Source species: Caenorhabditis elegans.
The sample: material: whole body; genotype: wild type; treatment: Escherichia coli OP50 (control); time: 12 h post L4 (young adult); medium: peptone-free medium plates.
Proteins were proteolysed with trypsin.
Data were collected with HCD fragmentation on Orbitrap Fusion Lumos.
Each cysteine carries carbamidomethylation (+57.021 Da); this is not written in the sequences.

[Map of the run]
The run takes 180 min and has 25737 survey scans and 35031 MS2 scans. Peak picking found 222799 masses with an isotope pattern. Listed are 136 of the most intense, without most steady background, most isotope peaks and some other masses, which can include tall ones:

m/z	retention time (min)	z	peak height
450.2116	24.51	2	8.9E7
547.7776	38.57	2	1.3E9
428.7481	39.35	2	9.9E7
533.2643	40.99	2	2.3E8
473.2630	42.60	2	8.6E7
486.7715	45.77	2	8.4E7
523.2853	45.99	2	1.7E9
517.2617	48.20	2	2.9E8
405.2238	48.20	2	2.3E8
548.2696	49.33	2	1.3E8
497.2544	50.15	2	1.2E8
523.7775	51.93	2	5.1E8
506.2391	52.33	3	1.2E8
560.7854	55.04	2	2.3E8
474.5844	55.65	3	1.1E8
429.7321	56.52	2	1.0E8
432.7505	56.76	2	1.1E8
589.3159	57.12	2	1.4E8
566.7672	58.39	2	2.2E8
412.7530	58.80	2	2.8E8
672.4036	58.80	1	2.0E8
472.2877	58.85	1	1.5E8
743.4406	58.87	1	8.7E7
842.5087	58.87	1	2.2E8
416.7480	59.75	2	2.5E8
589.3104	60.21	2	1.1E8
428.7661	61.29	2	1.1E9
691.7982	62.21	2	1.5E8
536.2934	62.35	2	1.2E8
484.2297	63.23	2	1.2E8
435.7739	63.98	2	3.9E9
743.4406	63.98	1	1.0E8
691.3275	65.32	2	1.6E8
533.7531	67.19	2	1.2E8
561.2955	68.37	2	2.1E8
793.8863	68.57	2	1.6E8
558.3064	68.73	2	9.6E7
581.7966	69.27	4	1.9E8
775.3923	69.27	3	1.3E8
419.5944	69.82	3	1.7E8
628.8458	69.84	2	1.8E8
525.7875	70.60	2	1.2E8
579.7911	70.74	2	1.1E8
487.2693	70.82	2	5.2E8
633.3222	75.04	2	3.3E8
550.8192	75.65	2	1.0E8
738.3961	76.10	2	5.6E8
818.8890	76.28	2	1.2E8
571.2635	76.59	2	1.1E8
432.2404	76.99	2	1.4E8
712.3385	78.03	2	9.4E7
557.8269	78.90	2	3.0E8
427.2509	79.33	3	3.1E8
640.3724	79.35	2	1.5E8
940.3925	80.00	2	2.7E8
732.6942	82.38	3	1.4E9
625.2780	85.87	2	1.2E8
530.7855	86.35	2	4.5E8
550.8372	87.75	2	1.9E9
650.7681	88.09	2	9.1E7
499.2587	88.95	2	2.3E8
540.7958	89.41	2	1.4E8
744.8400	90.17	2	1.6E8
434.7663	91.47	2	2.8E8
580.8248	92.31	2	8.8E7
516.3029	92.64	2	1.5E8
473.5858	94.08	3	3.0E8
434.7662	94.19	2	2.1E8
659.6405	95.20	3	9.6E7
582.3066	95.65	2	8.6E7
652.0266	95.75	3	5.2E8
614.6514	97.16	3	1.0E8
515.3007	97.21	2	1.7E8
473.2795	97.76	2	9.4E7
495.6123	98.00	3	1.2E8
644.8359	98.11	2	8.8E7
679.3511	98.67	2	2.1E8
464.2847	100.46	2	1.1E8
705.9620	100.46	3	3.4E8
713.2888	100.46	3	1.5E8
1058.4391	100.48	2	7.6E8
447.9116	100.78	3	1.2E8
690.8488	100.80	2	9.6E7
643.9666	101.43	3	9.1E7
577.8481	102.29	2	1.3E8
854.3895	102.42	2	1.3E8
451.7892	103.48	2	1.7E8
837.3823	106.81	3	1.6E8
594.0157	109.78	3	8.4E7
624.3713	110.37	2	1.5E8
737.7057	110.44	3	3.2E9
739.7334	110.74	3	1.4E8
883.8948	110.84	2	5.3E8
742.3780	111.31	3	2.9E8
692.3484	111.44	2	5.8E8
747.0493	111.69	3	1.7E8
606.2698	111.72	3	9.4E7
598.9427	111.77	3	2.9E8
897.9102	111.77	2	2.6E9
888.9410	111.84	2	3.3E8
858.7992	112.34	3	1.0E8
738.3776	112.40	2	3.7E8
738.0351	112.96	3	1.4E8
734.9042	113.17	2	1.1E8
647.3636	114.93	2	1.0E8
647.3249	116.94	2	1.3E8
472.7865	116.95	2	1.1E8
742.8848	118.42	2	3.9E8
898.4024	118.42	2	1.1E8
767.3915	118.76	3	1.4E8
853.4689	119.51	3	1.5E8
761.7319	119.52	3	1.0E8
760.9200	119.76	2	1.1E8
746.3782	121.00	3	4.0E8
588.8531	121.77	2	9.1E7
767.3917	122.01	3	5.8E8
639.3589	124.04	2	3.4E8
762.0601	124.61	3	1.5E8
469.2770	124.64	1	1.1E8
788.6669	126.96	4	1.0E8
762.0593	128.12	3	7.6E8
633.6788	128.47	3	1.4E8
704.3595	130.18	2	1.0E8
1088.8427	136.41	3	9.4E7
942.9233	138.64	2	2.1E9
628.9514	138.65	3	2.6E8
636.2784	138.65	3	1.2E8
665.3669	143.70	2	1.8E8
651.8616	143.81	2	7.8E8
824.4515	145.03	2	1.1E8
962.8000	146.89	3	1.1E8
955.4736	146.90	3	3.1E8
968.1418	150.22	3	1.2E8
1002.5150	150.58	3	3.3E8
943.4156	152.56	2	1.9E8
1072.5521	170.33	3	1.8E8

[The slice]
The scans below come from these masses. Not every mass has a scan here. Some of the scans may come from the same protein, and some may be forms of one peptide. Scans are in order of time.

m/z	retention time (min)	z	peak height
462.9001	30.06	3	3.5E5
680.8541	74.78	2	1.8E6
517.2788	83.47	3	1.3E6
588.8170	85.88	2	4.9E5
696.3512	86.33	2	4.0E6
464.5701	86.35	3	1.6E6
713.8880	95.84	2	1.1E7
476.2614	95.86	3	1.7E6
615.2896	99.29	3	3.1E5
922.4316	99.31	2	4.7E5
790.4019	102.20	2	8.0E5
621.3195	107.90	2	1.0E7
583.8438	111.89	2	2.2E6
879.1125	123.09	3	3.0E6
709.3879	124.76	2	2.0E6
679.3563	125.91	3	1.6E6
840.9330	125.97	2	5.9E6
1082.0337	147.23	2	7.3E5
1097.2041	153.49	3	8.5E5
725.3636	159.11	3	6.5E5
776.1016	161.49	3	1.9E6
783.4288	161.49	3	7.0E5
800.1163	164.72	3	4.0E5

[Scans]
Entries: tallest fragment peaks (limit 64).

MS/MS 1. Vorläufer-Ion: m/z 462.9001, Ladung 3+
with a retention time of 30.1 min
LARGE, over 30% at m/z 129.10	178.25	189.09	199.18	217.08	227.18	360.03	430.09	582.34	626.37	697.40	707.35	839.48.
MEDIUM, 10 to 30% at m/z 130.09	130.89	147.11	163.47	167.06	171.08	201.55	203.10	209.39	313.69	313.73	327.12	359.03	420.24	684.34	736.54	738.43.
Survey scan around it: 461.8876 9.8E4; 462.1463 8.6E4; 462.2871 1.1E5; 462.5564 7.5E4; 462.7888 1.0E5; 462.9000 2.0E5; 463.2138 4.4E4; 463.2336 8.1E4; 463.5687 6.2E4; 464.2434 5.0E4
Fragment assignments: none made
Plausible peptides: no reliable match

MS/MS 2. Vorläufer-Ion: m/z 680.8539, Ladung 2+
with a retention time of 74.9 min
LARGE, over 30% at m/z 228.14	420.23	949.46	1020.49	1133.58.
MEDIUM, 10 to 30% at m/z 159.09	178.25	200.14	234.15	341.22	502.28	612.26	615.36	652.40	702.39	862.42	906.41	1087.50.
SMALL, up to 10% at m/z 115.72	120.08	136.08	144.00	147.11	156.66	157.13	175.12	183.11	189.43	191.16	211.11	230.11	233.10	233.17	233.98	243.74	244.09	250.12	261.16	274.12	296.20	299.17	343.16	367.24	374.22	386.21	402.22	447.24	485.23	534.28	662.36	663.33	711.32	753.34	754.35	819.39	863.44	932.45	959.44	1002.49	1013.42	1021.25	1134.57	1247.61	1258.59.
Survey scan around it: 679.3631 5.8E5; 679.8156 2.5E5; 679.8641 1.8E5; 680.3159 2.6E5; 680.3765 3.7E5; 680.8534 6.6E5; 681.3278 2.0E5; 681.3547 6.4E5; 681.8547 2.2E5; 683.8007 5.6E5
Fragment assignments: y1 +R 175.12, y3 +AQ 374.22, y5 +GA 502.28, y6 +L 615.36, y7 +S 702.39, y8 +C 862.42, y9 +S 949.46, y10 +A 1020.49, y11 +I 1133.58, b2 +IN 228.14, b3 +I 341.22, y10-18 1002.49, b2-17 211.11, a2 200.14, int. NIA 299.17
Plausible peptides:
  INIASCSLGAAQR, very high
From: Isobutyryl-CoA dehydrogenase, mitochondrial (acdh-9, Q95YB2)

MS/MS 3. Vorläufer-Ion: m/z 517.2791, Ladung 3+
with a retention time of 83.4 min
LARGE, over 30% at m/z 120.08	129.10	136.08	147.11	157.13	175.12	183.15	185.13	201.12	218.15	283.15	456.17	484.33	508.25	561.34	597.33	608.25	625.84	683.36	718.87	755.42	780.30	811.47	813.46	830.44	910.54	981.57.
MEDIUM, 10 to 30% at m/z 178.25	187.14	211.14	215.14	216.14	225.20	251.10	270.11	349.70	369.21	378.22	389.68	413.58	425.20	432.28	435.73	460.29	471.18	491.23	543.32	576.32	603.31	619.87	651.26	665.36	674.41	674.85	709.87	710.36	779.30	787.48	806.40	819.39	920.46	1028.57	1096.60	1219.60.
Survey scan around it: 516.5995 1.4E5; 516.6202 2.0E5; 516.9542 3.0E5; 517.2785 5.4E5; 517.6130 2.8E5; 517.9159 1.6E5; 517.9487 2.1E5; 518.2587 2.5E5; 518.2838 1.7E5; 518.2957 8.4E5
Fragment assignments: y1 +K 147.11, y2 +A 218.15, y4 +TI 432.28, y6 +LE 674.41, y7 +H 811.47, y8 +V 910.54, y9 +A 981.57, y10 +D 1096.60, y11^2+ +P 597.33, y12^2+ +G 625.84, y13^2+ +D 683.36, y14^2+ +A 718.87, b2 +IA 185.13, b12 1219.60, y1-18 129.10, y2-17 201.12, y5-18 543.32, y13-17^2+ 674.85, y14-18^2+ 709.87, y14-17^2+ 710.36, a2 157.13, int. DGP 270.11
Plausible peptides:
  IADGPDAVHLETIAK, very high
From: Acyl-CoA dehydrogenase family member 11 (acds-10, O01590)

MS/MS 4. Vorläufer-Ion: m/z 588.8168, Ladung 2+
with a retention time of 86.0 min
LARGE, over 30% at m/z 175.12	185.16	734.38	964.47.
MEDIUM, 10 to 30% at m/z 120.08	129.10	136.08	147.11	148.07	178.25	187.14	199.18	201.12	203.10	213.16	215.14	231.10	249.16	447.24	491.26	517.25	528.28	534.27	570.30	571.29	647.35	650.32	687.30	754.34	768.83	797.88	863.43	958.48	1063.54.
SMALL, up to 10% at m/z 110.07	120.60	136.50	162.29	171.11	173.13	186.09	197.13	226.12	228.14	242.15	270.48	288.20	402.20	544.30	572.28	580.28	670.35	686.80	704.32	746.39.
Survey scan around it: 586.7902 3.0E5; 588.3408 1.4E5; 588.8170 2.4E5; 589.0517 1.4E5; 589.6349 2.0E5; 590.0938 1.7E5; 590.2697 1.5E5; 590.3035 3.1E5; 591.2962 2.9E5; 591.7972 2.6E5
Fragment assignments: y1 +K 147.11, y3 +NW 447.24, y4 +S 534.27, y5 +I 647.35, y6 +S 734.38, y7 +E 863.43, y8 +T 964.47, y9 +V 1063.54, b2 +LV 213.16, y1-18 129.10, y4-17 517.25, a2 185.16, int. SISN 402.20
Plausible peptides:
  LVTESISNWK, high
  IVTESISNWK, very low
The sequence fits with Ile and with Leu.
From: Multidrug resistance protein pgp-3 (pgp-3, P34713)

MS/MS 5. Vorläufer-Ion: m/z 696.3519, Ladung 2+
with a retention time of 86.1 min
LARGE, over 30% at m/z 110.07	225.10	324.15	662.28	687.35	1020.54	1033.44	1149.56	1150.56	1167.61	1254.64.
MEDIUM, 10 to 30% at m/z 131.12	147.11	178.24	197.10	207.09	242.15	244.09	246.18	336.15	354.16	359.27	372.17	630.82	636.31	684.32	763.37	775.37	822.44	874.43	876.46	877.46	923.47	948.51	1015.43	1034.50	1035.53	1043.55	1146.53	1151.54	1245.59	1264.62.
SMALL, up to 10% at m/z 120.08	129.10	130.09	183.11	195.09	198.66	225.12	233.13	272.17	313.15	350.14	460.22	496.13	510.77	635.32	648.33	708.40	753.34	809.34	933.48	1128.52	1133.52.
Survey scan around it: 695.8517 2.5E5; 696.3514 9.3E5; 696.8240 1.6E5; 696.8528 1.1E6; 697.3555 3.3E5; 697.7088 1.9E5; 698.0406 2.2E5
Fragment assignments: y1 +K 147.11, y2 +V 246.18, y3 +I 359.27, y6 +SFD 708.40, y7 +N 822.44, y8 +T 923.47, y9 +P 1020.54, y9^2+ 510.77, y10 +F 1167.61, y11 +S 1254.64, b2 +HS 225.10, b3 +F 372.17, b6 +PTN 684.32, b9 +SFD 1033.44, b10 +I 1146.53, b11 +V 1245.59, y1-18 129.10, y1-17 130.09, b2-18 207.09, b3-18 354.16, b7-18 753.34, b9-18 1015.43, b10-18 1128.52, a2 197.10, precursor-18^2+ 687.35, int. PTN 313.15, int. SFD 350.14, int. FPTN 460.22, int. PTNSFD 662.28, H immonium 110.07, F immonium 120.08
Plausible peptides:
  HSFPTNSFDIVK, very high
From: Translocon-associated protein subunit beta (trap-2, Q22169)

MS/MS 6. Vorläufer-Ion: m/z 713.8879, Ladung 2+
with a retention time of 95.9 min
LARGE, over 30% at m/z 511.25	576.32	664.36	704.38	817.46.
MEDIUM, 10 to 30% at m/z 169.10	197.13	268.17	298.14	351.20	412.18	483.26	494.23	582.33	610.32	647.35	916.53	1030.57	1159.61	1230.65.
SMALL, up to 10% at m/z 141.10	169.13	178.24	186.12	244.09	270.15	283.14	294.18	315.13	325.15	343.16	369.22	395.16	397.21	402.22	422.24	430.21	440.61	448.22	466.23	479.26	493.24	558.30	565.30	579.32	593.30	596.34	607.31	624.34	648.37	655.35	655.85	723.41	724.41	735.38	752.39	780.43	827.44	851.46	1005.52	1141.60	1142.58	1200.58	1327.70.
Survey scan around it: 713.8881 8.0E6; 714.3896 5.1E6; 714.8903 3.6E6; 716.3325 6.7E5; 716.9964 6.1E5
Fragment assignments: y2 +FK 294.18, y3 +G 351.20, y4 +A 422.24, y5 +G 479.26, y6 +P 576.32, y7 +A 647.35, y8 +G 704.38, y9 +L 817.46, y10 +V 916.53, y11 +N 1030.57, y12 +E 1159.61, y13 +A 1230.65, y14 +P 1327.70, y14^2+ 664.36, b2 +VP 197.13, b3 +A 268.17, b4 +E 397.21, b5 +N 511.25, b6 +V 610.32, b7 +L 723.41, b8 +G 780.43, b9 +A 851.46, y12-18 1141.60, y12-17 1142.58, y13-17^2+ 607.31, y14-18^2+ 655.35, y14-17^2+ 655.85, b5-18 493.24, b5-17 494.23, b6-17 593.30, a2 169.13, a4 369.22, a5 483.26, a6 582.33, int. PA-28 141.10, int. PA 169.10, int. EN 244.09, int. GAPG 283.14, int. PAE 298.14, int. AEN 315.13, int. ENV-18 325.15, int. ENV 343.16, int. PAEN 412.18, int. PGAGF 430.21, int. PAENVL 624.34
Plausible peptides:
  VPAENVLGAPGAGFK, very high
From: Probable medium-chain specific acyl-CoA dehydrogenase 10, mitochondrial (acdh-10, Q22347)

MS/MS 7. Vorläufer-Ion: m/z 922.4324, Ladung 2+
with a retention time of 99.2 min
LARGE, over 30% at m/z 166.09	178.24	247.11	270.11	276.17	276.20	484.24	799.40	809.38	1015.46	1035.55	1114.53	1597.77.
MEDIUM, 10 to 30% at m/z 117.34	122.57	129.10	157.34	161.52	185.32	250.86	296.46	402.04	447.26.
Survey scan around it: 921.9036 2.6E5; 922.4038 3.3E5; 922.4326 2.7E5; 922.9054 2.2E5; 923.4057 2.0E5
Fragment assignments: y2 +TR 276.17, y8 1015.46, y9 +V 1114.53, y14 1597.77, b2 +VM[Oxidation] 247.11, int. PGD 270.11, int. PGDTL 484.24
Plausible peptides:
  VM[Oxidation]PGDTLVTTCVYDTR, high
From: Tyramine beta-hydroxylase (tbh-1, Q9XTQ6)

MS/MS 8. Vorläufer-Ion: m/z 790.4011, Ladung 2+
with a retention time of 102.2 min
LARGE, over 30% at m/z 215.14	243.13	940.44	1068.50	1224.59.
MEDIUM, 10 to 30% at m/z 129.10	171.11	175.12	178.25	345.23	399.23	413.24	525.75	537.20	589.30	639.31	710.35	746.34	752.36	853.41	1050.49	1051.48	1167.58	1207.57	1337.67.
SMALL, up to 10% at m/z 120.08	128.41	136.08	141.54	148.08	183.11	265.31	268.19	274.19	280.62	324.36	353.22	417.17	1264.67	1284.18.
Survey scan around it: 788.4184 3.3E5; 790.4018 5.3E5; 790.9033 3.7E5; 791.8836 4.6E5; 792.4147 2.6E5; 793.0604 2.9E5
Fragment assignments: y1 +R 175.12, y3 +VA 345.23, y5 +ED 589.30, y6 +Y 752.36, y7 +T 853.41, y8 +S 940.44, y9 +Q 1068.50, y10 +V 1167.58, y11 +G 1224.59, y12 +I 1337.67, b2 +LE 243.13, b4 +IG 413.24, y9-18 1050.49, y9-17 1051.48, y9-18^2+ 525.75, y11-17 1207.57, a2 215.14, int. IG 171.11, int. EIGV 399.23, Y immonium 136.08
Plausible peptides:
  LEIGVQSTYEDVAR, very high
From: Elongator complex protein 3 (elpc-3, Q23651)

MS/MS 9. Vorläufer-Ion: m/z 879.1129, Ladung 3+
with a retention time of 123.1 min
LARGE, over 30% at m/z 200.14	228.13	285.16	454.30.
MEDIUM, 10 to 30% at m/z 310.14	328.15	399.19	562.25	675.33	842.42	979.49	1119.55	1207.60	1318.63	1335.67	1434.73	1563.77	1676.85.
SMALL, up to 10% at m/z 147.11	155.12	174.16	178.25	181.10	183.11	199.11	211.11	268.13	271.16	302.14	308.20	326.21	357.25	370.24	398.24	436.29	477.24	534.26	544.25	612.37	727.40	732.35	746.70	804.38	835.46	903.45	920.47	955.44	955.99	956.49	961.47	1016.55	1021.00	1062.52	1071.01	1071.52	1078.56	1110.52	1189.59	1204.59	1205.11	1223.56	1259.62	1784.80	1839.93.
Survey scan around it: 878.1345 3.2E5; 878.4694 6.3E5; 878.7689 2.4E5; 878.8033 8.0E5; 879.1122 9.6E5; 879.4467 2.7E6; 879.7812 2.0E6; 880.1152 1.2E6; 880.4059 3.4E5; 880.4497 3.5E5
Fragment assignments: y1 +K 147.11, y3 +PI 357.25, y4 +P 454.30, y6 +GT 612.37, y7 +D 727.40, y8 +D 842.42, y9 +H 979.49, y10 +V 1078.56, y11 +E 1207.60, y12 +Q 1335.67, y13 +V 1434.73, y14 +E 1563.77, y15 +I 1676.85, y16 +Y 1839.93, y16^2+ 920.47, y17^2+ +A 955.99, y19^2+ +TE 1071.01, y20^2+ +P 1119.55, y22^2+ +GL 1204.59, b2 +NI 228.13, b3 +G 285.16, b4 +L 398.24, y4-18 436.29, y9-18 961.47, y11-18 1189.59, y12-17 1318.63, y19-17^2+ 1062.52, b2-17 211.11, b3-17 268.13, a2 200.14, a4 370.24, int. PT-18 181.10, int. PT 199.11, int. TEA 302.14, int. PPI 308.20, int. PTE-18 310.14, int. PTE 328.15, int. PTEA 399.19, int. PTEAY 562.25, int. PTEAYI 675.33
Plausible peptides:
  NIGLPTEAYIEVQEVHDDGTPPIK, very high
From: 26S proteasome non-ATPase regulatory subunit 7 (rpn-8, O61792)

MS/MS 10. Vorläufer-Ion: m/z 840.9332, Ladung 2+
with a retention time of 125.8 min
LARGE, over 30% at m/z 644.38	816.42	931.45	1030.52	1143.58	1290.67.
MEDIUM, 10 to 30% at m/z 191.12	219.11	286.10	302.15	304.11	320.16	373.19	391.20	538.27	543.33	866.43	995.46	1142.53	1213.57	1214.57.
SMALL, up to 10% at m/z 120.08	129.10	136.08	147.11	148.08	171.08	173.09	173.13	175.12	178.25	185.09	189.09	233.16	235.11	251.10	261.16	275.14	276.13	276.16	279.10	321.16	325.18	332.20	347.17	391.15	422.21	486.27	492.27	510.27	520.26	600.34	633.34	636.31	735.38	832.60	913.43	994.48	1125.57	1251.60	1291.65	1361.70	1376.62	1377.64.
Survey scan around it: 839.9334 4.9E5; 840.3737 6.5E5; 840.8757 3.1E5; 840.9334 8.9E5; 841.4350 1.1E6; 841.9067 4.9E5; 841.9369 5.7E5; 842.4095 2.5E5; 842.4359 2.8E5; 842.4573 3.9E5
Fragment assignments: y1 +R 175.12, y2 +T 276.16, y5 +PGI 543.33, y6 +T 644.38, y8 +GD 816.42, y9 +D 931.45, y10 +V 1030.52, y12 +FI 1290.67, y13 +A 1361.70, b2 +AF 219.11, b3 +T 320.16, b4 +A 391.20, b5 +F 538.27, y9-18 913.43, b3-18 302.15, b4-18 373.19, b5-18 520.26, b6-18 633.34, a2 191.12, a5 510.27, int. TA 173.09, int. FI-28 233.16, int. FI 261.16, int. AFI 332.20, F immonium 120.08
Plausible peptides:
  AFTAFIVDGDTPGITR, very high
From: Probable medium-chain specific acyl-CoA dehydrogenase 10, mitochondrial (acdh-10, Q22347)

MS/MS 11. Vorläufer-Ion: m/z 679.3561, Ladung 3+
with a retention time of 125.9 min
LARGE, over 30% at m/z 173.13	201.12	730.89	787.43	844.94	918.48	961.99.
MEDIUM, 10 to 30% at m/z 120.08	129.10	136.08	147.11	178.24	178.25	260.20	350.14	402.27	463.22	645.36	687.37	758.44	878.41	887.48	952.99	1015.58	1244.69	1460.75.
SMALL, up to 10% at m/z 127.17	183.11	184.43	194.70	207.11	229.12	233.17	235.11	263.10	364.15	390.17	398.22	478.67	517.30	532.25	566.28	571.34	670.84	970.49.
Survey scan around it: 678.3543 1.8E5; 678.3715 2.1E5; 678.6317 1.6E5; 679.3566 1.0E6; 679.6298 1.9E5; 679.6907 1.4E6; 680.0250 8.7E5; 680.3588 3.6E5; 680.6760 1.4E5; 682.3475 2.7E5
Fragment assignments: y1 +K 147.11, y2 +L 260.20, y4 +AA 402.27, y5 +D 517.30, y6 +Q 645.36, y7 +I 758.44, y8 +E 887.48, y9 +K 1015.58, y11 +TQ 1244.69, y12^2+ +E 687.37, y13 +S 1460.75, y13^2+ 730.89, y14^2+ +L 787.43, y15^2+ +D 844.94, y16^2+ +F 918.48, y17^2+ +S 961.99, b2 +IS 201.12, b4 +FD 463.22, y1-18 129.10, y17-18^2+ 952.99, b2-18 183.11, a2 173.13, int. SF-28 207.11, int. DL 229.12, int. SF 235.11, int. FD 263.10, int. SFD 350.14, F immonium 120.08
Plausible peptides:
  ISFDLSETQKEIQDAALK, very high
From: Probable medium-chain specific acyl-CoA dehydrogenase 10, mitochondrial (acdh-10, Q22347)

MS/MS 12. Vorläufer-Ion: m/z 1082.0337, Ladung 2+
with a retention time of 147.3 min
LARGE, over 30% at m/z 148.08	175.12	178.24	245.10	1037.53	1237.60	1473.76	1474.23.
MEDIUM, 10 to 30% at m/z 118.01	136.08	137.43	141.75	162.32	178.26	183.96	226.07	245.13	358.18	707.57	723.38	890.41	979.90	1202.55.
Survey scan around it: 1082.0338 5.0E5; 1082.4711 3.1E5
Fragment assignments: none made
Plausible peptides: no peptide assigned

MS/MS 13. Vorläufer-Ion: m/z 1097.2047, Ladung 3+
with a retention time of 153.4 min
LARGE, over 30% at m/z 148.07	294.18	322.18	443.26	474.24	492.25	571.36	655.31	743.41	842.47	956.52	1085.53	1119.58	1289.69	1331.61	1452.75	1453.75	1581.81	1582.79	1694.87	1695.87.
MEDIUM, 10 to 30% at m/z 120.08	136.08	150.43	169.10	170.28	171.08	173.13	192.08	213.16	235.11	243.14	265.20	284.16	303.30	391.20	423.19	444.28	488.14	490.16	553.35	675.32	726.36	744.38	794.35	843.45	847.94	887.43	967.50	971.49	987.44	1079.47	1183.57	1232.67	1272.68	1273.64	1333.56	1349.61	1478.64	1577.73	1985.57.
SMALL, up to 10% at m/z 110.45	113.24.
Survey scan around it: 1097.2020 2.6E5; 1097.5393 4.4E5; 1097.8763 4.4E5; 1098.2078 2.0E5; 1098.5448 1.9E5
Fragment assignments: y4 443.26, y5 +K 571.36, y7 +GD 743.41, y8 +V 842.47, y9 +N 956.52, y10 +Y 1119.58, y11 +L 1232.67, y12 +G 1289.69, y13 +Y 1452.75, y14 +E 1581.81, y15 +L 1694.87, y15^2+ 847.94, b12 1349.61, y12-17 1272.68, b3-17 322.18, b9-18 971.49, b10-18 1085.53, b12-18 1331.61, b14-18 1577.73, int. PA 169.10, int. VL 213.16, int. YA 235.11, int. LE 243.14, int. LYN 391.20, int. STYA 423.19, int. ENMD 490.16, F immonium 120.08, Y immonium 136.08, y13 13C 1453.75, y15 13C 1695.87
Plausible peptides:
  QPLSTYAVENMDFVLEYGLYNVGDKPAQK, high
From: Translocon-associated protein subunit beta (trap-2, Q22169)

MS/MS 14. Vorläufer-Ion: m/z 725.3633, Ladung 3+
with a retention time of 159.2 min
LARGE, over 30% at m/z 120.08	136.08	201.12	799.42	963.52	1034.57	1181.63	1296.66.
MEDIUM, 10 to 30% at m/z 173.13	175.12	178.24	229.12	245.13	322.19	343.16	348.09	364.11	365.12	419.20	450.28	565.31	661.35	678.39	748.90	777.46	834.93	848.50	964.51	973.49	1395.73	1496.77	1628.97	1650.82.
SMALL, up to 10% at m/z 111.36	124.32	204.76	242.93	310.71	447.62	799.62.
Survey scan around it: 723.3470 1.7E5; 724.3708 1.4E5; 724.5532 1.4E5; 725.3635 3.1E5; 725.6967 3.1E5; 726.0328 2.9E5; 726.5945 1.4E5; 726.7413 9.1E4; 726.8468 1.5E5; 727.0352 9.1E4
Fragment assignments: y1 +R 175.12, y2 +F 322.19, y3 +K 450.28, y4 +D 565.31, y5 +I 678.39, y6 +V 777.46, y7 +A 848.50, y8 +D 963.52, y9 +A 1034.57, y10 +F 1181.63, y11 +D 1296.66, y12 +V 1395.73, y13 +T 1496.77, y13^2+ 748.90, y14^2+ +T 799.42, y15^2+ +A 834.93, y18^2+ +GGY 973.49, b2 +DL 229.12, b4 +GG 343.16, a2 201.12, F immonium 120.08, Y immonium 136.08
Plausible peptides:
  DLGGYATTVDFADAVIDKFR, very high
From: Probable isocitrate dehydrogenase [NAD] subunit beta, mitochondrial (idhb-1, Q93353)

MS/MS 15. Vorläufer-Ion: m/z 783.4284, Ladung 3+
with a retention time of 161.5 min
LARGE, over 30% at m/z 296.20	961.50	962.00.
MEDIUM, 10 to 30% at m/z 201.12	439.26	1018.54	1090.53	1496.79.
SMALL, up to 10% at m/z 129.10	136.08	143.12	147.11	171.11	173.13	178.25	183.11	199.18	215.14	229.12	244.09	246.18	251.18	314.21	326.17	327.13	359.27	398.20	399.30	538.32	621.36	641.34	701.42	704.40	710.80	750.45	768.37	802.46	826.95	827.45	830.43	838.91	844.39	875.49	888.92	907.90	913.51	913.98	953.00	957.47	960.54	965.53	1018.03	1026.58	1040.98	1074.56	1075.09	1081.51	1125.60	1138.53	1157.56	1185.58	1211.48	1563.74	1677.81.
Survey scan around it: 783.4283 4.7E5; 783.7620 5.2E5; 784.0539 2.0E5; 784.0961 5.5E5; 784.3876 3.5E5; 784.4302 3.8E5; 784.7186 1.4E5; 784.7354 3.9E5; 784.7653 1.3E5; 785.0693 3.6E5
Fragment assignments: y1 +K 147.11, y2 +V 246.18, y3 +I 359.27, y6 +VQD 701.42, y7 +T 802.46, y8 +Y 965.53, y13 1496.79, y15^2+ +GV 826.95, y18^2+ +PGD 961.50, y19^2+ +I 1018.03, b2 +VT 201.12, b3 +I 314.21, b12 1157.56, y1-18 129.10, b2-18 183.11, b3-18 296.20, a2 173.13, int. PGDG 327.13, Y immonium 136.08, y15^2+ 13C 827.45, y18^2+ 13C 962.00, y19^2+ 13C 1018.54
Plausible peptides:
  VTIIPGDGVGPELIYTVQDIVK and a sodium ion in place of a proton (+21.982 Da), position not fixed by the fragments, high
From: Probable isocitrate dehydrogenase [NAD] subunit beta, mitochondrial (idhb-1, Q93353)

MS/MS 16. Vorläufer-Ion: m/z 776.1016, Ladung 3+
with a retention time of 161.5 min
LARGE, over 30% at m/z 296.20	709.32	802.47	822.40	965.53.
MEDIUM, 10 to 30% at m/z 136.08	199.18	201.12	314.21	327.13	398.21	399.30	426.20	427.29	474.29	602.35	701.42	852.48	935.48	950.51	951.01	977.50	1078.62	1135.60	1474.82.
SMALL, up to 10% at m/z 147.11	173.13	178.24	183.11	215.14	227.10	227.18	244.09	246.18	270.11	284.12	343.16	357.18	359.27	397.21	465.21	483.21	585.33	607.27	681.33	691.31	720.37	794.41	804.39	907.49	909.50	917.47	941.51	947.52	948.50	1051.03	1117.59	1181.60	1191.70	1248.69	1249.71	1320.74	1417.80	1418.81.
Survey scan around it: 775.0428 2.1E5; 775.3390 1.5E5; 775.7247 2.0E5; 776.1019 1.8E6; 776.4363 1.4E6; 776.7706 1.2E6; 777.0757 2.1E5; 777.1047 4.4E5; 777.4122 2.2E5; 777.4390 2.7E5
Compared with scan 15, this peptide measures about 21.98 Da lighter. Shared peaks include scan 15's b2, b3, y1, y2, y3, y6, y7 and y8. Shifted by that mass, divided by the ion's charge: scan 15's b12 to 1135.60, y13 to 1474.82, y18^2+ to 950.51.
Fragment assignments: y1 +K 147.11, y2 +V 246.18, y3 +I 359.27, y4 +D 474.29, y5 +Q 602.35, y6 +V 701.42, y7 +T 802.47, y8 +Y 965.53, y9 +I 1078.62, y10 +L 1191.70, y11 +E 1320.74, y12 +P 1417.80, y13 +G 1474.82, y18^2+ 950.51, b2 +VT 201.12, b3 +I 314.21, b4 +I 427.29, b9 852.48, b10 +G 909.50, b12 +PE 1135.60, b13 +L 1248.69, y5-17 585.33, y8-18 947.52, y8-17 948.50, y18-18^2+ 941.51, b2-18 183.11, b3-18 296.20, b12-18 1117.59, a2 173.13, a4 399.30, int. II-28 199.18, int. TI 215.14, int. PE 227.10, int. II 227.18, int. QD 244.09, int. PGD 270.11, int. GPE 284.12, int. PGDG 327.13, int. VQD 343.16, int. QDI 357.18, int. GPEL 397.21, int. PGDGV 426.20, Y immonium 136.08, y18^2+ 13C 951.01, y12 13C 1418.81
Plausible peptides:
  VTIIPGDGVGPELIYTVQDIVK, very high
From: Probable isocitrate dehydrogenase [NAD] subunit beta, mitochondrial (idhb-1, Q93353)

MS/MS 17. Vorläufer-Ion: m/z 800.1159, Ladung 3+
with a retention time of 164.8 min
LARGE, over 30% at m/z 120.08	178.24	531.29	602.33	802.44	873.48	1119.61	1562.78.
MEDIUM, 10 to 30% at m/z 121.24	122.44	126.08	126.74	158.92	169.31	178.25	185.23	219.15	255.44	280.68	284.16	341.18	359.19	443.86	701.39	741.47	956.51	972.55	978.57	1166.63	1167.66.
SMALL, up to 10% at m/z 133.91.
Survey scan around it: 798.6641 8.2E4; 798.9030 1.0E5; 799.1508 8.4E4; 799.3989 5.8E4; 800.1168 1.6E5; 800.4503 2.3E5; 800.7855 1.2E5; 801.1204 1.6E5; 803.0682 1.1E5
Fragment assignments: y4 531.29, y5 +A 602.33, y6 +V 701.39, y7 +T 802.44, y8 +A 873.48, y9 +V 972.55, y10 +F 1119.61, b4 359.19, b9 956.51, b11 +PI 1166.63, b3-18 284.16, b4-18 341.18, F immonium 120.08
Plausible peptides:
  STIGIVQQEPIIFVATVAENIR, high
From: Multidrug resistance protein pgp-3 (pgp-3, P34713)

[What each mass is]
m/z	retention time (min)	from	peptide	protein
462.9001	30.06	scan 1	not assigned	-
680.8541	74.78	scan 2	INIASCSLGAAQR	acdh-9
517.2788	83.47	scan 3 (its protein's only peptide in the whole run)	IADGPDAVHLETIAK	acds-10 (rests on one peptide)
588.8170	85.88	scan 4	LVTESISNWK	pgp-3
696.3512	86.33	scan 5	HSFPTNSFDIVK	trap-2
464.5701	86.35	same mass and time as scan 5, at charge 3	HSFPTNSFDIVK	trap-2
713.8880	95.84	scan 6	VPAENVLGAPGAGFK	acdh-10
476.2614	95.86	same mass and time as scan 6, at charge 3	VPAENVLGAPGAGFK	acdh-10
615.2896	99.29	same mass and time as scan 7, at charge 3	VM[Oxidation]PGDTLVTTCVYDTR	tbh-1
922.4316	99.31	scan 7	VM[Oxidation]PGDTLVTTCVYDTR	tbh-1
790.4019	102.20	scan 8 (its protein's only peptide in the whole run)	LEIGVQSTYEDVAR	elpc-3 (rests on one peptide)
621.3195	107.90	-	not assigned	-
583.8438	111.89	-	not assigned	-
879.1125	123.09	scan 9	NIGLPTEAYIEVQEVHDDGTPPIK	rpn-8
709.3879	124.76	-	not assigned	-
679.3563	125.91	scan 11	ISFDLSETQKEIQDAALK	acdh-10
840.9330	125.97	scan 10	AFTAFIVDGDTPGITR	acdh-10
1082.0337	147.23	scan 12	not assigned	-
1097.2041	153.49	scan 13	QPLSTYAVENMDFVLEYGLYNVGDKPAQK	trap-2
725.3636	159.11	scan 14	DLGGYATTVDFADAVIDKFR	idhb-1
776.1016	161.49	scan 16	VTIIPGDGVGPELIYTVQDIVK	idhb-1
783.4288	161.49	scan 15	VTIIPGDGVGPELIYTVQDIVK with a sodium ion in place of a proton (+21.982 Da); the site is not settled	idhb-1
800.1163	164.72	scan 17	STIGIVQQEPIIFVATVAENIR	pgp-3

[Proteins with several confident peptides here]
- Scans 4 and 17: 2 peptides of Multidrug resistance protein pgp-3 (pgp-3, P34713). These scans cover residues 452-473 and 891-900 of its 1268 residues.
- Scans 5 and 13: 2 peptides of Translocon-associated protein subunit beta (trap-2, Q22169). These scans cover residues 32-60 and 67-78 of its 188 residues.
- Scans 6, 10 and 11: 3 peptides of Probable medium-chain specific acyl-CoA dehydrogenase 10, mitochondrial (acdh-10, Q22347). These scans cover residues 27-44, 208-223 and 247-261 of its 417 residues.
- Scans 14, 15 and 16: 2 peptides of Probable isocitrate dehydrogenase [NAD] subunit beta, mitochondrial (idhb-1, Q93353). These scans cover residues 45-66 and 359-378 of its 379 residues.